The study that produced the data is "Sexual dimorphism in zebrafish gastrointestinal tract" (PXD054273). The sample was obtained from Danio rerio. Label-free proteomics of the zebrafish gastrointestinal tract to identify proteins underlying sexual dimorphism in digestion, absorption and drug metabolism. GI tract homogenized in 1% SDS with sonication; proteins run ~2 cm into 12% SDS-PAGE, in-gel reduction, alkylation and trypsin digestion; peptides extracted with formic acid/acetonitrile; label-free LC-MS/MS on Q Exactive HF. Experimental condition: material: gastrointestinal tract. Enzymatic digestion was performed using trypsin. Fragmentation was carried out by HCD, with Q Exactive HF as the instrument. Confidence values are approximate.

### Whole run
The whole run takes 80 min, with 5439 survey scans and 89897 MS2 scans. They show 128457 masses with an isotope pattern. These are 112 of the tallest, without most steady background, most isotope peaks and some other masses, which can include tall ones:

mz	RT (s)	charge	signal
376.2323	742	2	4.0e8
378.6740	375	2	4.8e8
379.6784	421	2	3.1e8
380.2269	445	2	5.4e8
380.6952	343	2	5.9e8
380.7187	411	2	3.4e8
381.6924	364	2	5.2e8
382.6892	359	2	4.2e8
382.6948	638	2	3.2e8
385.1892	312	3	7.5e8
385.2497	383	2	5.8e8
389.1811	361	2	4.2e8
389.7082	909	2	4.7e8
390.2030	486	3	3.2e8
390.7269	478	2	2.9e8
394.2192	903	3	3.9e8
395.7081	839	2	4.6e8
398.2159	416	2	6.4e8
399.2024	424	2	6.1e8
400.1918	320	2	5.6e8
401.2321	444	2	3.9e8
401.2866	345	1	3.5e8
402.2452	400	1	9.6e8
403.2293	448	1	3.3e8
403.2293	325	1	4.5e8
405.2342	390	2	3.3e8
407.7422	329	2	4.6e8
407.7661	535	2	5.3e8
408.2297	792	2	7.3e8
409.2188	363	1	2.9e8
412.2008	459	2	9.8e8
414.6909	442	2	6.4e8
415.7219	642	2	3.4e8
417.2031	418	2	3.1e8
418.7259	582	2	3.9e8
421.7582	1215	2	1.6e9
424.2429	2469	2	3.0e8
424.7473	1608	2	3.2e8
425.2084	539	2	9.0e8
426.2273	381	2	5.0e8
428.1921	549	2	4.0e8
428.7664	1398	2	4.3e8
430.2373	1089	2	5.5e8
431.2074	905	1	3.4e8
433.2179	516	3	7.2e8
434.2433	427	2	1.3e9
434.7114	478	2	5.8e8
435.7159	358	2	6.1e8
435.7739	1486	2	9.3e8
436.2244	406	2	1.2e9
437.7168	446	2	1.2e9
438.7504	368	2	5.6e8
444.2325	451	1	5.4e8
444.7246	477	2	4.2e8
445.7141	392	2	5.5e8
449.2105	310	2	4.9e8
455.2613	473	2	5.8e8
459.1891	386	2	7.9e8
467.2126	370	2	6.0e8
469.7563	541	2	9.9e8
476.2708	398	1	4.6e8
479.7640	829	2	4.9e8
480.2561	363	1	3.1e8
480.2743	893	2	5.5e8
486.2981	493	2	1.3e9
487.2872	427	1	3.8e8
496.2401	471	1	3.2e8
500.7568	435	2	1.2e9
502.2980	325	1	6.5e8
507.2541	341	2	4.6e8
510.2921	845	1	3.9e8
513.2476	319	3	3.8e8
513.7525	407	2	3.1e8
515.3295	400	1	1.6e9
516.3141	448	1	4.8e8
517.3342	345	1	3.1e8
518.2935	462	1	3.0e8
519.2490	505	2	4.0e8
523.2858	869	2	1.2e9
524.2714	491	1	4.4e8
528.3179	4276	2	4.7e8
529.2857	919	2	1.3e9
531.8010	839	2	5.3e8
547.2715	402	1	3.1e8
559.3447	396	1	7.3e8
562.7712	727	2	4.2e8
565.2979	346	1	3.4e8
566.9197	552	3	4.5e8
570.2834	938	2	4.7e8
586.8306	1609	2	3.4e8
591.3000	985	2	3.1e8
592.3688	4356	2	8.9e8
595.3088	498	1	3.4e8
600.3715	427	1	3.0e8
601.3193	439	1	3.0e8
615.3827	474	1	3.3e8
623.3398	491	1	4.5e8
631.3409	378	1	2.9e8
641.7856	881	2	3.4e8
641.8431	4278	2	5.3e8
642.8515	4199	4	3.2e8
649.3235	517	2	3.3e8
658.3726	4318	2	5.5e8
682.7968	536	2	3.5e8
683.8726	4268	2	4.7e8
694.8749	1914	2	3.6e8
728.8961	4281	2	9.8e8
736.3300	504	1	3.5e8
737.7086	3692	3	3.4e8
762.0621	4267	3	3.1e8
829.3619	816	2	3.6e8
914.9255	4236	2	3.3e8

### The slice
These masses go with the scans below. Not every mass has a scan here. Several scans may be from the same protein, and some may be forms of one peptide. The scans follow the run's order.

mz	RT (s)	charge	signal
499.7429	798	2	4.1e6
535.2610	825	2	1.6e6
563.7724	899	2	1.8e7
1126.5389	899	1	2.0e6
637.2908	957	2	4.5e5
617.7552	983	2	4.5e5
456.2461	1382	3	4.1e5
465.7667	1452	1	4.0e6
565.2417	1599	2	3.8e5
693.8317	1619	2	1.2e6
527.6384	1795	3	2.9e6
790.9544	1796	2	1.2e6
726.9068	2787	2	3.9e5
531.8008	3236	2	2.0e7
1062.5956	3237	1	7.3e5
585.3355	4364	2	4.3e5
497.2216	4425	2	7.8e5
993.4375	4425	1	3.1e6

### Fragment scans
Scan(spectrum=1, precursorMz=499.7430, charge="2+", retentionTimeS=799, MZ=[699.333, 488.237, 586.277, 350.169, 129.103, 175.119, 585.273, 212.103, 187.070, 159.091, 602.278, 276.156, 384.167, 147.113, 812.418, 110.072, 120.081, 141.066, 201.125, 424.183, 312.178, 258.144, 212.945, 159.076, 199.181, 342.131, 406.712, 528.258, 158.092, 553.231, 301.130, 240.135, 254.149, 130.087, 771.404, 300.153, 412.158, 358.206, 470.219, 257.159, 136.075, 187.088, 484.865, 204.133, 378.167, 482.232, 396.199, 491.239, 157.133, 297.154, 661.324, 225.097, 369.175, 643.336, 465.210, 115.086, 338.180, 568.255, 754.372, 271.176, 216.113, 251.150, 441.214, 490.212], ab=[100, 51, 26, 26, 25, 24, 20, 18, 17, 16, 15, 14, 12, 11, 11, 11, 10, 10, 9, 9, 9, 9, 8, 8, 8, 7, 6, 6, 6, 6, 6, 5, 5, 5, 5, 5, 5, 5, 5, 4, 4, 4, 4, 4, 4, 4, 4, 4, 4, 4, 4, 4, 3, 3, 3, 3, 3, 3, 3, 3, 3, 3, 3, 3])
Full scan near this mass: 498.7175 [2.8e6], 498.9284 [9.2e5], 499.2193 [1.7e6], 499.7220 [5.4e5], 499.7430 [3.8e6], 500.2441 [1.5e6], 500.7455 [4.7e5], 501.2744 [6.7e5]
Peptide: ADLPNPDEK
Match probability: 99%
Close rivals: none close
From: Uncharacterized protein LOC322379 precursor (tfpil, E7FAB1)
Ions assigned: 129.10 = y1-H2O, 130.09 = y1-NH3, 147.11 = y1, 159.08 = a2, 187.07 = b2, 212.10 = internal PN, 258.14 = y2-H2O, 276.16 = y2, 300.15 = b3, 342.13 = internal PDE, 350.17 = y6^2, 406.71 = y7^2, 424.18 = internal PNPD, 488.24 = y4, 602.28 = y5, 699.33 = y6, 812.42 = y7

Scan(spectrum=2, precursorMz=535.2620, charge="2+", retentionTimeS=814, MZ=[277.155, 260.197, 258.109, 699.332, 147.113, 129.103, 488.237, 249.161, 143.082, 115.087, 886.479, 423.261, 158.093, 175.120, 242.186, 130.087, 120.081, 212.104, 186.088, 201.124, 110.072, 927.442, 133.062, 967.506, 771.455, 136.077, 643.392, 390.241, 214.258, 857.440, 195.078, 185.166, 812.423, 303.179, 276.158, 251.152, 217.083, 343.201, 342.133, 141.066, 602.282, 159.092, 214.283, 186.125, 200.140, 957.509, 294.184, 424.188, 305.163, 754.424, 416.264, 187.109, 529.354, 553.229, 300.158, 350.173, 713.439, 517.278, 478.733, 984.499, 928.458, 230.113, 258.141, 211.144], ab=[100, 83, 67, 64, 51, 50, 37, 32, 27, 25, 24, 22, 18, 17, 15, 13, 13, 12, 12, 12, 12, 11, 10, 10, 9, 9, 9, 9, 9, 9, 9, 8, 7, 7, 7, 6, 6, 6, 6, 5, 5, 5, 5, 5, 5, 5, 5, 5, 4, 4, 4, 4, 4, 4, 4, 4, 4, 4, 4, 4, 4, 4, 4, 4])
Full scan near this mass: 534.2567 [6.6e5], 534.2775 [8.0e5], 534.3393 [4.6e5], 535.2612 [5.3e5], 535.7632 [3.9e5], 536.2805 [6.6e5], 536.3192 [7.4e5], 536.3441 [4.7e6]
Relative to scan 1, this peptide measures about 71.04 Da heavier. Shared peaks include that scan's y1, y2, y4, y5, y6, y6^2 and y7. Moved by the same mass: that scan's b2 to 258.11 (b3 here).
Peptide: AADLPNPDEK
Match probability: 99%
Close rivals: none close
From: Uncharacterized protein LOC322379 precursor (tfpil, E7FAB1)
Ions assigned: 115.09 = a2, 129.10 = y1-H2O, 130.09 = y1-NH3, 143.08 = b2, 147.11 = y1, 230.11 = a3, 258.11 = b3, 258.14 = y2-H2O, 276.16 = y2, 300.16 = internal ADL, 342.13 = internal PDE, 350.17 = y6^2, 488.24 = y4, 553.23 = internal PNPDE, 602.28 = y5, 699.33 = y6, 812.42 = y7, 927.44 = y8

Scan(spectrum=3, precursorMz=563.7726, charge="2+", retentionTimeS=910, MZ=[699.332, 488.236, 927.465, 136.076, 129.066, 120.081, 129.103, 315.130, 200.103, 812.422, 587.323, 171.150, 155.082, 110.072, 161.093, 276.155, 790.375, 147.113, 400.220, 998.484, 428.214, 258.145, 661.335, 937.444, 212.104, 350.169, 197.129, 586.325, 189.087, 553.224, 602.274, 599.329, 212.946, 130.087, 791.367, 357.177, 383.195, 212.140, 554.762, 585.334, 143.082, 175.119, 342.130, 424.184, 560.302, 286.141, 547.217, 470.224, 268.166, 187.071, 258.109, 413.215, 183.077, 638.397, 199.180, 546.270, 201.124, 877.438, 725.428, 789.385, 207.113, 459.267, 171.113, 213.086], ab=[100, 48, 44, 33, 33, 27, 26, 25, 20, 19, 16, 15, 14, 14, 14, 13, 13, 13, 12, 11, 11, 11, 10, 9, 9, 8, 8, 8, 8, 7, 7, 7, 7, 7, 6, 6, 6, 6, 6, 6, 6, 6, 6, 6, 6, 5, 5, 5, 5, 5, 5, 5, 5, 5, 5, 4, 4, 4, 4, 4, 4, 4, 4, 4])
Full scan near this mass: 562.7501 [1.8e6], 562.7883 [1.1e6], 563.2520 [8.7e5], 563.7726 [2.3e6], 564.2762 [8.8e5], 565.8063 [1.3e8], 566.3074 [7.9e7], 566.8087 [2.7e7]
Compared with scan 2, this peptide measures about 57.02 Da heavier. The peaks in common include that scan's y1, y2, y4, y5, y6, y6^2 and y7. Shifted by that mass: scan 2's b2 to 200.10 (b3 here), b3 to 315.13 (b4 here).
Peptide: GAADLPNPDEK
Match probability: 99%
Close rivals: none close
From: Uncharacterized protein LOC322379 precursor (tfpil, E7FAB1)
Ions assigned: 129.07 = b2, 129.10 = y1-H2O, 130.09 = y1-NH3, 143.08 = internal AA, 147.11 = y1, 187.07 = internal AD, 200.10 = b3, 212.10 = internal PN, 213.09 = internal PD, 258.11 = internal AAD, 258.15 = y2-H2O, 276.16 = y2, 315.13 = b4, 342.13 = internal PDE, 350.17 = y6^2, 400.22 = a5, 424.18 = internal PNPD, 428.21 = b5, 470.22 = y4-H2O, 488.24 = y4, 553.22 = internal PNPDE, 602.27 = y5, 699.33 = y6, 812.42 = y7, 998.48 = y9

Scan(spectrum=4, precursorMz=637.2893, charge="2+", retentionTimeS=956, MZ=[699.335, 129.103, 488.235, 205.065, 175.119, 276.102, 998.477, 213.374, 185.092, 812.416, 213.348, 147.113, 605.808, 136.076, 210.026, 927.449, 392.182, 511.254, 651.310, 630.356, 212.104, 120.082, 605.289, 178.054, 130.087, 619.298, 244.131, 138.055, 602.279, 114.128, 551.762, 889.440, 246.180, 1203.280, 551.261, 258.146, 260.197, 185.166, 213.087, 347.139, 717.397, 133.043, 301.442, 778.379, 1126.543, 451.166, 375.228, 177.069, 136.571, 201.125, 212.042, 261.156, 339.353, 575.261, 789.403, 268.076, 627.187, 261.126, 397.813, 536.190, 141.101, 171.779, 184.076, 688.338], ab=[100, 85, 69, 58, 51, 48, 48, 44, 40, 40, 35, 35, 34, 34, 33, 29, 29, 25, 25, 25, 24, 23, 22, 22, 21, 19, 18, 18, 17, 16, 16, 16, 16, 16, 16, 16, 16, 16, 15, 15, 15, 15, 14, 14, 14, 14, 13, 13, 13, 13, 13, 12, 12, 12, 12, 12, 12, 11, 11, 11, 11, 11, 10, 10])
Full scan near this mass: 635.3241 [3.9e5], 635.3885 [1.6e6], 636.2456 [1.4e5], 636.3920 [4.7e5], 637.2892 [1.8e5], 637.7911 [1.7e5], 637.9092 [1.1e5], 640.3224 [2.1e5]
Compared with scan 3, this peptide measures about 147.03 Da heavier. The peaks in common include scan 3's y1, y4, y5, y6, y7 and y9. Shifted by that mass: scan 3's b2 to 276.10 (b3 here), b3 to 347.14 (b4 here).
Peptide: M(+15.99)GAADLPNPDEK
Match probability: 99%
Close rivals: none close
From: Uncharacterized protein LOC322379 precursor (tfpil, E7FAB1)
Ions assigned: 129.10 = y1-H2O, 130.09 = y1-NH3, 147.11 = y1, 177.07 = a2, 205.07 = b2, 212.10 = b3-CH4SO, 258.15 = y2-H2O, 276.10 = b3, 347.14 = b4, 488.24 = y4, 511.25 = b6-CH4SO, 602.28 = y5, 605.29 = prec-CH4SO^2, 699.34 = y6, 812.42 = y7, 927.45 = y8, 998.48 = y9, 1126.54 = y11

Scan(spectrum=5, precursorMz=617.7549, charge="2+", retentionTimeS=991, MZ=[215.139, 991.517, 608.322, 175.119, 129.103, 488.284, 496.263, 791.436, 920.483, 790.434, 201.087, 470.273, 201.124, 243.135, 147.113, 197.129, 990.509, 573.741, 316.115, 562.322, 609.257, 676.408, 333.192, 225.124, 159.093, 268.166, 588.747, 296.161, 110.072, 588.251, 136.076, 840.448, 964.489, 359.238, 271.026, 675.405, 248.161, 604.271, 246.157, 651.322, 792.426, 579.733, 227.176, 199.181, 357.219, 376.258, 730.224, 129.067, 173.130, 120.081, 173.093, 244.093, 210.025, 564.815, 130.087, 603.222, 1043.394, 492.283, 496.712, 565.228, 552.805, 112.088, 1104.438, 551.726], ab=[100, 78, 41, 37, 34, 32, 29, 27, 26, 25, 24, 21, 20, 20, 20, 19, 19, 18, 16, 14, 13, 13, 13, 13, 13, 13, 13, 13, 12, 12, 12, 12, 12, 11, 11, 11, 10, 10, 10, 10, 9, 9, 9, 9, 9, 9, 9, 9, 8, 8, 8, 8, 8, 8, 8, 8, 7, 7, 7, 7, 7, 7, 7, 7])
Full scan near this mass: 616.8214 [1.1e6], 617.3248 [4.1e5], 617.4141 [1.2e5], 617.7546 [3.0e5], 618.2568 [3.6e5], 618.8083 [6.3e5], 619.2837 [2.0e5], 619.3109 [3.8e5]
Peptide: not identified
Seems to contain ions of: EIAEDLADKTK (2+), giving 147.11 = y1, 243.14 = b2, 248.16 = y2, 376.26 = y3, 562.32 = y5, 675.41 = y6, 790.43 = y7, 990.51 = y9

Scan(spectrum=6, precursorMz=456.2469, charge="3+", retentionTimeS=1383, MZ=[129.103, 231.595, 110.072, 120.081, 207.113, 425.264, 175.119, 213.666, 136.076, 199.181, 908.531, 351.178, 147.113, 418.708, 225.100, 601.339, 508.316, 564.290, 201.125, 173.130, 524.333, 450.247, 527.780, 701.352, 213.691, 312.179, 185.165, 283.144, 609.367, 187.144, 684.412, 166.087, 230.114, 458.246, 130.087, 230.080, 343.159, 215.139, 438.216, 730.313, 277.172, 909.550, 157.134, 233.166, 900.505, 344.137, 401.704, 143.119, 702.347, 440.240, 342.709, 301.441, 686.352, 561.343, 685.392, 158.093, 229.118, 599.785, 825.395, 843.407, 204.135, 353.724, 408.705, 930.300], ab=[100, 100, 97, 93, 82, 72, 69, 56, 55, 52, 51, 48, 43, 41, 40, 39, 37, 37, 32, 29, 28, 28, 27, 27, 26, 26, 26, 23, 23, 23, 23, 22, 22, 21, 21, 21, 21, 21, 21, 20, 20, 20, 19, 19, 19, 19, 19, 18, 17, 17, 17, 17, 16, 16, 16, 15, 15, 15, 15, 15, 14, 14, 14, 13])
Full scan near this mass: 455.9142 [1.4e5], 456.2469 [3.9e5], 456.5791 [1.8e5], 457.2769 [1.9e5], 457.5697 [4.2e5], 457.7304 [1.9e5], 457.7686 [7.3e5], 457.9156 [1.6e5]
Peptide: SFSHPSSLVLHR
Match probability: 80%
Close rivals: none close
From: Uncharacterized protein znf271 isoform X2 (znf271, A0AC58IT98), if the peptide is right
Ions assigned: 110.07 = immonium H, 120.08 = immonium F, 158.09 = y1-NH3, 175.12 = y1, 207.11 = a2, 312.18 = y2, 353.72 = y6-H2O^2, 425.26 = y3, 450.25 = prec-H2O^3, 524.33 = y4, 730.31 = b7, 825.40 = b8-H2O, 843.41 = b8, 908.53 = y8

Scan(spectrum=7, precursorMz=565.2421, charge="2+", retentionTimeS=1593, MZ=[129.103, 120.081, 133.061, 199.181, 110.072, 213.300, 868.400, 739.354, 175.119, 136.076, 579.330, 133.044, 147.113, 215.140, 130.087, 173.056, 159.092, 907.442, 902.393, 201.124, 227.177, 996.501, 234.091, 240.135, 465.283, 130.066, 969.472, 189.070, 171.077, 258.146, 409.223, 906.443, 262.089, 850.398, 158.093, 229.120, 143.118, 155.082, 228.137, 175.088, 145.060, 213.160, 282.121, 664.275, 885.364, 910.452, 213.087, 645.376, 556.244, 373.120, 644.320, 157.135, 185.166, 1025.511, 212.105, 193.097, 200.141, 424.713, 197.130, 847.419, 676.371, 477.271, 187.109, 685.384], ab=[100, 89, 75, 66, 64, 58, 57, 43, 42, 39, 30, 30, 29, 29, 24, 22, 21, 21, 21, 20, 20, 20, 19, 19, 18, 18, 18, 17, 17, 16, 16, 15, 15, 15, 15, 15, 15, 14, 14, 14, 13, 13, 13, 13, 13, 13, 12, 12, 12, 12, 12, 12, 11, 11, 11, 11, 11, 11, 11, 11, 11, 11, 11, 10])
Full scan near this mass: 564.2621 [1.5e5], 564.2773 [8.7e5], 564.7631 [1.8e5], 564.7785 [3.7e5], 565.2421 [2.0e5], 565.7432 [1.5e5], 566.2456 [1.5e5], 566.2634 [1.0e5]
Peptide: C(+57.02)TEC(+57.02)GLSFR
Match probability: 85%
Close rivals: none close
From: Uncharacterized protein znf271 isoform X2 (znf271, A0AC58IT98)
Ions assigned: 120.08 = immonium F, 133.04 = a1, 158.09 = y1-NH3, 175.12 = y1, 234.09 = a2, 240.14 = internal GLS-H2O, 258.15 = internal GLS, 262.09 = b2, 373.12 = b3-H2O, 409.22 = y3, 556.24 = prec-H2O^2, 579.33 = y5, 739.35 = y6, 850.40 = y7-H2O, 868.40 = y7

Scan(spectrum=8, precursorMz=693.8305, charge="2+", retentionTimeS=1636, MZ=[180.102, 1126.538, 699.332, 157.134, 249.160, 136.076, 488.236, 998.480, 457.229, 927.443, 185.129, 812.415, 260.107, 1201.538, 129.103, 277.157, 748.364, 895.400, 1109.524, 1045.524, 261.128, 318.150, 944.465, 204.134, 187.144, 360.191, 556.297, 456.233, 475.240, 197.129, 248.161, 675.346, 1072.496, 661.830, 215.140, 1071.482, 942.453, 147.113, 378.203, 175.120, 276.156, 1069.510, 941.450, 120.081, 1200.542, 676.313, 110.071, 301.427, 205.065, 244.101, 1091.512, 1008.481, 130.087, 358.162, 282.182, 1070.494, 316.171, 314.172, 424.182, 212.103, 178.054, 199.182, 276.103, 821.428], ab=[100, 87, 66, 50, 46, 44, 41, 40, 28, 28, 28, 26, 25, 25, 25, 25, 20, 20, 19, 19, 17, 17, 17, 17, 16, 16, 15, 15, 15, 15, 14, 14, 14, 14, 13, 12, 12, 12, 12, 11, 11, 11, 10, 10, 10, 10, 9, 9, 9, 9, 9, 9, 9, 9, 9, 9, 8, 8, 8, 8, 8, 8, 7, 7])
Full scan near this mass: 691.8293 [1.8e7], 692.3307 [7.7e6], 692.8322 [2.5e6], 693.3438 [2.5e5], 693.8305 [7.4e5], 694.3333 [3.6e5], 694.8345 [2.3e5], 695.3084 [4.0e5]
Compared with scan 4, this peptide measures about 113.08 Da heavier. Shared peaks include that scan's y1, y4, y6, y7, y8, y9 and y11. Shifted by that mass: that scan's b2 to 318.15 (b3 here).
Peptide: LM(+15.99)GAADLPNPDEK
Match probability: 99%
Close rivals: none close
From: Uncharacterized protein LOC322379 precursor (tfpil, E7FAB1)
Ions assigned: 129.10 = y1-H2O, 130.09 = y1-NH3, 147.11 = y1, 197.13 = b2-CH4SO, 261.13 = b2, 276.10 = internal M(+15.99)GA, 276.16 = y2, 318.15 = b3, 424.18 = internal PNPD, 488.24 = y4, 661.83 = prec-CH4SO^2, 699.33 = y6, 812.42 = y7, 927.44 = y8, 998.48 = y9, 1069.51 = y10, 1126.54 = y11

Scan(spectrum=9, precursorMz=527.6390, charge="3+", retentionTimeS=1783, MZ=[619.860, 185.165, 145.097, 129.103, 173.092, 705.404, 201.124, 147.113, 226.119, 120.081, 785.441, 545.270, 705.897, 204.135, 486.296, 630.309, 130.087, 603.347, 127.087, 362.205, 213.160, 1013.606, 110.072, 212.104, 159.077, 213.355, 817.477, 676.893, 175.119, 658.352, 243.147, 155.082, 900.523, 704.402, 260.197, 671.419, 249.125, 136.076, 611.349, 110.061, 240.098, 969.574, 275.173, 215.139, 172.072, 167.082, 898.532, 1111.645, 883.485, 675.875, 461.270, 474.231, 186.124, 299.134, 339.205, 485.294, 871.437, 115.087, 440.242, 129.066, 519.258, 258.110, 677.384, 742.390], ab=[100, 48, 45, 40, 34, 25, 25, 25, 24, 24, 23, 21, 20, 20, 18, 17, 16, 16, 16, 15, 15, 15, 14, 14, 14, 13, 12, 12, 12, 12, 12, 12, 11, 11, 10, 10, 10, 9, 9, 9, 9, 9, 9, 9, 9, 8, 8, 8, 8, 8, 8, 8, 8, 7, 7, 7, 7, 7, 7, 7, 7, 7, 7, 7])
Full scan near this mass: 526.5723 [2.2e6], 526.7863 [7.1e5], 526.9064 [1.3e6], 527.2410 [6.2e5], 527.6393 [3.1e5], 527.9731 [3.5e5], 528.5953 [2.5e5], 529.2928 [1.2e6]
Peptide: VIEQAAANLGKPELK
Match probability: 99%
Close rivals: none close
From: Saccharopine dehydrogenase-like oxidoreductase (sccpdha.1, Q6DHB9)
Ions assigned: 129.10 = y1-H2O, 130.09 = y1-NH3, 147.11 = y1, 185.17 = a2, 213.16 = b2, 260.20 = y2, 485.29 = y9^2, 486.30 = y4, 611.35 = y12-H2O^2, 671.42 = y6, 675.88 = y13-H2O^2, 898.53 = y8, 969.57 = y9, 1111.65 = y11

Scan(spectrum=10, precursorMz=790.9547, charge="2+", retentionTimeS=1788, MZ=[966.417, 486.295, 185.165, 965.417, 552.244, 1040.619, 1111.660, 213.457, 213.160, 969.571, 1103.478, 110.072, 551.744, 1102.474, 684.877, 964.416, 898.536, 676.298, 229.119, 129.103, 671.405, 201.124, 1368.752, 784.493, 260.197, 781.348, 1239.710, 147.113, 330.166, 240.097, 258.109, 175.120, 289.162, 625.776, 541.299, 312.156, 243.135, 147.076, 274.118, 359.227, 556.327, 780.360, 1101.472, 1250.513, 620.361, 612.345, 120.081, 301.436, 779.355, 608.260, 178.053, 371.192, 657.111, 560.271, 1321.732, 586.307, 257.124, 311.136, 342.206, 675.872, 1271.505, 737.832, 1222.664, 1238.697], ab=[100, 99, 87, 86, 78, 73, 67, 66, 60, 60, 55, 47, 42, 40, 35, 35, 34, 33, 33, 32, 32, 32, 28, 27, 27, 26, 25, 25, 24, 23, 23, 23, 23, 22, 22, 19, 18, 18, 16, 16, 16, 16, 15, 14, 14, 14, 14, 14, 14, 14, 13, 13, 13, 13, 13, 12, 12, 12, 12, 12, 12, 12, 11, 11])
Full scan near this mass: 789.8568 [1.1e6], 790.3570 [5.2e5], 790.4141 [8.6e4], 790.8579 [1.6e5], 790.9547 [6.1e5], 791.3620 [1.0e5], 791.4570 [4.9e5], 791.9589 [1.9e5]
Same neutral mass as scan 9, at another charge and at about the same time. Recurring here: that scan's b2, y1, y2, y4, y6, y8, y9 and y11.
Peptide: VIEQAAANLGKPELK
Match probability: 99%
Close rivals: none close
From: Saccharopine dehydrogenase-like oxidoreductase (sccpdha.1, Q6DHB9)
Ions assigned: 129.10 = y1-H2O, 147.11 = y1, 185.17 = a2, 213.16 = b2, 240.10 = internal EQ-H2O, 243.14 = internal IE, 257.12 = internal AAN, 258.11 = internal EQ, 260.20 = y2, 342.21 = b3, 371.19 = internal IEQ, 486.30 = y4, 541.30 = b5, 556.33 = y11^2, 612.35 = b6, 620.36 = y12^2, 671.41 = y6, 675.87 = y13-H2O^2, 684.88 = y13^2, 784.49 = y7, 898.54 = y8, 969.57 = y9, 1040.62 = y10, 1111.66 = y11, 1222.66 = y12-NH3, 1239.71 = y12, 1321.73 = b13, 1368.75 = y13

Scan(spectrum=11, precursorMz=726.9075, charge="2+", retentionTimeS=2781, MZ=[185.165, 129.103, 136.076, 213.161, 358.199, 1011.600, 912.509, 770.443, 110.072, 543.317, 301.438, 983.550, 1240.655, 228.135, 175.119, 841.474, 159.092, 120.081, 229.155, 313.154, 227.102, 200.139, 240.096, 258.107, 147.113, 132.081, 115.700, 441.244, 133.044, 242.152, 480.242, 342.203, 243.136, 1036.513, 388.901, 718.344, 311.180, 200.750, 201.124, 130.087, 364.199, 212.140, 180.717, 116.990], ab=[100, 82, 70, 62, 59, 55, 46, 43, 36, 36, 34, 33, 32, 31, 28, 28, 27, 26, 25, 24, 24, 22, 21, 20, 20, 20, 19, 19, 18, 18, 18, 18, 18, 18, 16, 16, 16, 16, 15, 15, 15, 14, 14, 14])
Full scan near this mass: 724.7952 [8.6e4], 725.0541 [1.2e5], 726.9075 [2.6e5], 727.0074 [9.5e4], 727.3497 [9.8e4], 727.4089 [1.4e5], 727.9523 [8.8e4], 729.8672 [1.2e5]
Against scan 10, this peptide measures about 128.09 Da lighter. The peaks in common include that scan's b2 and b3. Moved by the same mass: scan 10's y4 to 358.20 (y3 here), y6 to 543.32 (y5 here), y8 to 770.44 (y7 here), y9 to 841.47 (y8 here), y10 to 912.51 (y9 here).
Peptide: VIEQAAANLGKPEL
Match probability: 99%
Close rivals: none close
From: Saccharopine dehydrogenase-like oxidoreductase (sccpdha.1, Q6DHB9)
Ions assigned: 185.17 = a2, 213.16 = b2, 243.14 = y2-H2O, 342.20 = b3, 358.20 = y3, 543.32 = y5, 770.44 = y7, 841.47 = y8, 912.51 = y9, 983.55 = y10, 1240.66 = y12

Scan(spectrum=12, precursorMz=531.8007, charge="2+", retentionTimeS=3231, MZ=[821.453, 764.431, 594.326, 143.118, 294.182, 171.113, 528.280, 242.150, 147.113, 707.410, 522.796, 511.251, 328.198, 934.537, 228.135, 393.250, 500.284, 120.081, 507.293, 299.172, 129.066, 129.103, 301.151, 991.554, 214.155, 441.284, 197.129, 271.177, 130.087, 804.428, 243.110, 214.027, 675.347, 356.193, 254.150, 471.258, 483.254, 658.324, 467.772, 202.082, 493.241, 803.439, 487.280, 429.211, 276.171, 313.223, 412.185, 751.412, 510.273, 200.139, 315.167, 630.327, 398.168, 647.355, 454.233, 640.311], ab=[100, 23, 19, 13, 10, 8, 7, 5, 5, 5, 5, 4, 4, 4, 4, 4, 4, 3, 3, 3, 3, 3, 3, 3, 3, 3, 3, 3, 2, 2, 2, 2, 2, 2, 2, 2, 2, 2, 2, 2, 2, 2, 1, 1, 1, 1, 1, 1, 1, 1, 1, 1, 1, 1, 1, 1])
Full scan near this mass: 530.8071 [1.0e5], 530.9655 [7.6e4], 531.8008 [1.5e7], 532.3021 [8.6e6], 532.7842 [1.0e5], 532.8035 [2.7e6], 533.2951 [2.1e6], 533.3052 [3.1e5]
Peptide: AGIGGISNVFK
Match probability: 99%
Close rivals: none close
From: Saccharopine dehydrogenase-like oxidoreductase (sccpdha.1, Q6DHB9)
Ions assigned: 120.08 = immonium F, 129.07 = b2, 129.10 = y1-H2O, 130.09 = y1-NH3, 143.12 = internal GI-CO, 147.11 = y1, 171.11 = internal GI, 202.08 = internal SN, 214.16 = a3, 228.14 = internal GIG, 242.15 = b3, 271.18 = a4, 276.17 = y2-H2O, 294.18 = y2, 299.17 = b4, 301.15 = internal SNV, 315.17 = internal ISN, 328.20 = a5, 356.19 = b5, 393.25 = y3, 467.77 = y9^2, 487.28 = y10-H2O^2, 507.29 = y4, 522.80 = prec-H2O^2, 594.33 = y5, 707.41 = y6, 751.41 = b9-H2O, 764.43 = y7, 803.44 = y8-H2O, 804.43 = y8-NH3, 821.45 = y8, 934.54 = y9, 991.55 = y10

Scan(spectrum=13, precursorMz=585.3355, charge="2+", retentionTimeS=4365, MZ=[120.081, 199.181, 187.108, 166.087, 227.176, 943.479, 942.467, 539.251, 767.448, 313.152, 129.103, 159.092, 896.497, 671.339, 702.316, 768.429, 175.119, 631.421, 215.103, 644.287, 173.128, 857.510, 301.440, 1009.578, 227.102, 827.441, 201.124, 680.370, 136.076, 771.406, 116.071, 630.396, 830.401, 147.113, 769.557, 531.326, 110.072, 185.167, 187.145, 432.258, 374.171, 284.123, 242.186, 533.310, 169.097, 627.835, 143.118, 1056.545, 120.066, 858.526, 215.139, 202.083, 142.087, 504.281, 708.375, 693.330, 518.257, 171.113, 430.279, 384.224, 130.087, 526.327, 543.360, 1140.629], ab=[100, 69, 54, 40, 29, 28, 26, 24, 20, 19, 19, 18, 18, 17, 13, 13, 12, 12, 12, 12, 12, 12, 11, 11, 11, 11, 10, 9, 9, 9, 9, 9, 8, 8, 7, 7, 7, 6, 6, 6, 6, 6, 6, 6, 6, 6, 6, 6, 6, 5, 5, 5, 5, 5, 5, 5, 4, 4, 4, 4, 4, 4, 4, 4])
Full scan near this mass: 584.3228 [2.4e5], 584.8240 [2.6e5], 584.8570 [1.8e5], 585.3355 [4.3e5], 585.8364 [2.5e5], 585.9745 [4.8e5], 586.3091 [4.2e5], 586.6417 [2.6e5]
Peptide: LLIKYPEFF
Match probability: 99%
Close rivals: none close
From: Saccharopine dehydrogenase-like oxidoreductase (sccpdha.1, Q6DHB9)
Ions assigned: 120.08 = immonium F, 136.08 = immonium Y, 166.09 = y1, 199.18 = a2, 227.10 = internal PE, 227.18 = b2, 242.19 = internal IK, 313.15 = y2, 374.17 = internal PEF, 539.25 = y4, 631.42 = b5, 702.32 = y5, 830.40 = y6, 857.51 = b7, 943.48 = y7

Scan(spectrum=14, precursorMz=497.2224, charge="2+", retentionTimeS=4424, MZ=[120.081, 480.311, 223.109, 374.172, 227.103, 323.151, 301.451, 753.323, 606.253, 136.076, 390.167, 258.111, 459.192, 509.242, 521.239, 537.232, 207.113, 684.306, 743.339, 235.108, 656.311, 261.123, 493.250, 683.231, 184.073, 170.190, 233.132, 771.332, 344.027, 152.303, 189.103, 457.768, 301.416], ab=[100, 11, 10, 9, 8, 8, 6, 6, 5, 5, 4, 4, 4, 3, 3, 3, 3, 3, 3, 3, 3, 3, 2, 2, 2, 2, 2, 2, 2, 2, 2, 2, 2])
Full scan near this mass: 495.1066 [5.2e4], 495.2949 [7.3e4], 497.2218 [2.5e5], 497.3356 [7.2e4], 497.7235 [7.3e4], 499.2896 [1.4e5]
Peptide: YPEFFSFG
Match probability: 98%
Close rivals: none close
From: Saccharopine dehydrogenase-like oxidoreductase (sccpdha.1, Q6DHB9)
Ions assigned: 120.08 = immonium F, 136.08 = immonium Y, 207.11 = internal FS-CO, 223.11 = y2, 227.10 = internal PE, 233.13 = a2, 235.11 = internal FS, 261.12 = b2, 374.17 = internal PEF, 390.17 = b3, 509.24 = a4, 521.24 = internal PEFF, 537.23 = b4, 656.31 = a5, 684.31 = b5, 743.34 = a6, 753.32 = b6-H2O, 771.33 = b6

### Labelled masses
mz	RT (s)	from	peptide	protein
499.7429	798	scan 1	ADLPNPDEK	tfpil
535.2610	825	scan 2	AADLPNPDEK	tfpil
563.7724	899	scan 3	GAADLPNPDEK	tfpil
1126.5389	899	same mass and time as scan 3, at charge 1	GAADLPNPDEK	tfpil
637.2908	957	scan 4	M(+15.99)GAADLPNPDEK	tfpil
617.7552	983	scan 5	no label	-
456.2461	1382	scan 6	SFSHPSSLVLHR (uncertain)	znf271, if the peptide is right
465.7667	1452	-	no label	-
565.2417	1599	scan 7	C(+57.02)TEC(+57.02)GLSFR	znf271
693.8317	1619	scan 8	LM(+15.99)GAADLPNPDEK	tfpil
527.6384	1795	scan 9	VIEQAAANLGKPELK	sccpdha.1
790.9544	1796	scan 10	VIEQAAANLGKPELK	sccpdha.1
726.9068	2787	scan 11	VIEQAAANLGKPEL	sccpdha.1
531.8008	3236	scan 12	AGIGGISNVFK	sccpdha.1
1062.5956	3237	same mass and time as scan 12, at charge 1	AGIGGISNVFK	sccpdha.1
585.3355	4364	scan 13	LLIKYPEFF	sccpdha.1
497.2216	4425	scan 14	YPEFFSFG	sccpdha.1
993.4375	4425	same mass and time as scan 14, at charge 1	YPEFFSFG	sccpdha.1

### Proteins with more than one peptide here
- Scans 1, 2, 3, 4 and 8: 5 peptides of Uncharacterized protein LOC322379 precursor (tfpil, E7FAB1). These scans cover residues 150-162 of its 211 residues.
- Scans 9, 10, 11, 12, 13 and 14: 5 peptides of Saccharopine dehydrogenase-like oxidoreductase (sccpdha.1, Q6DHB9). These scans cover residues 58-72, 281-291 and 311-322 of its 427 residues.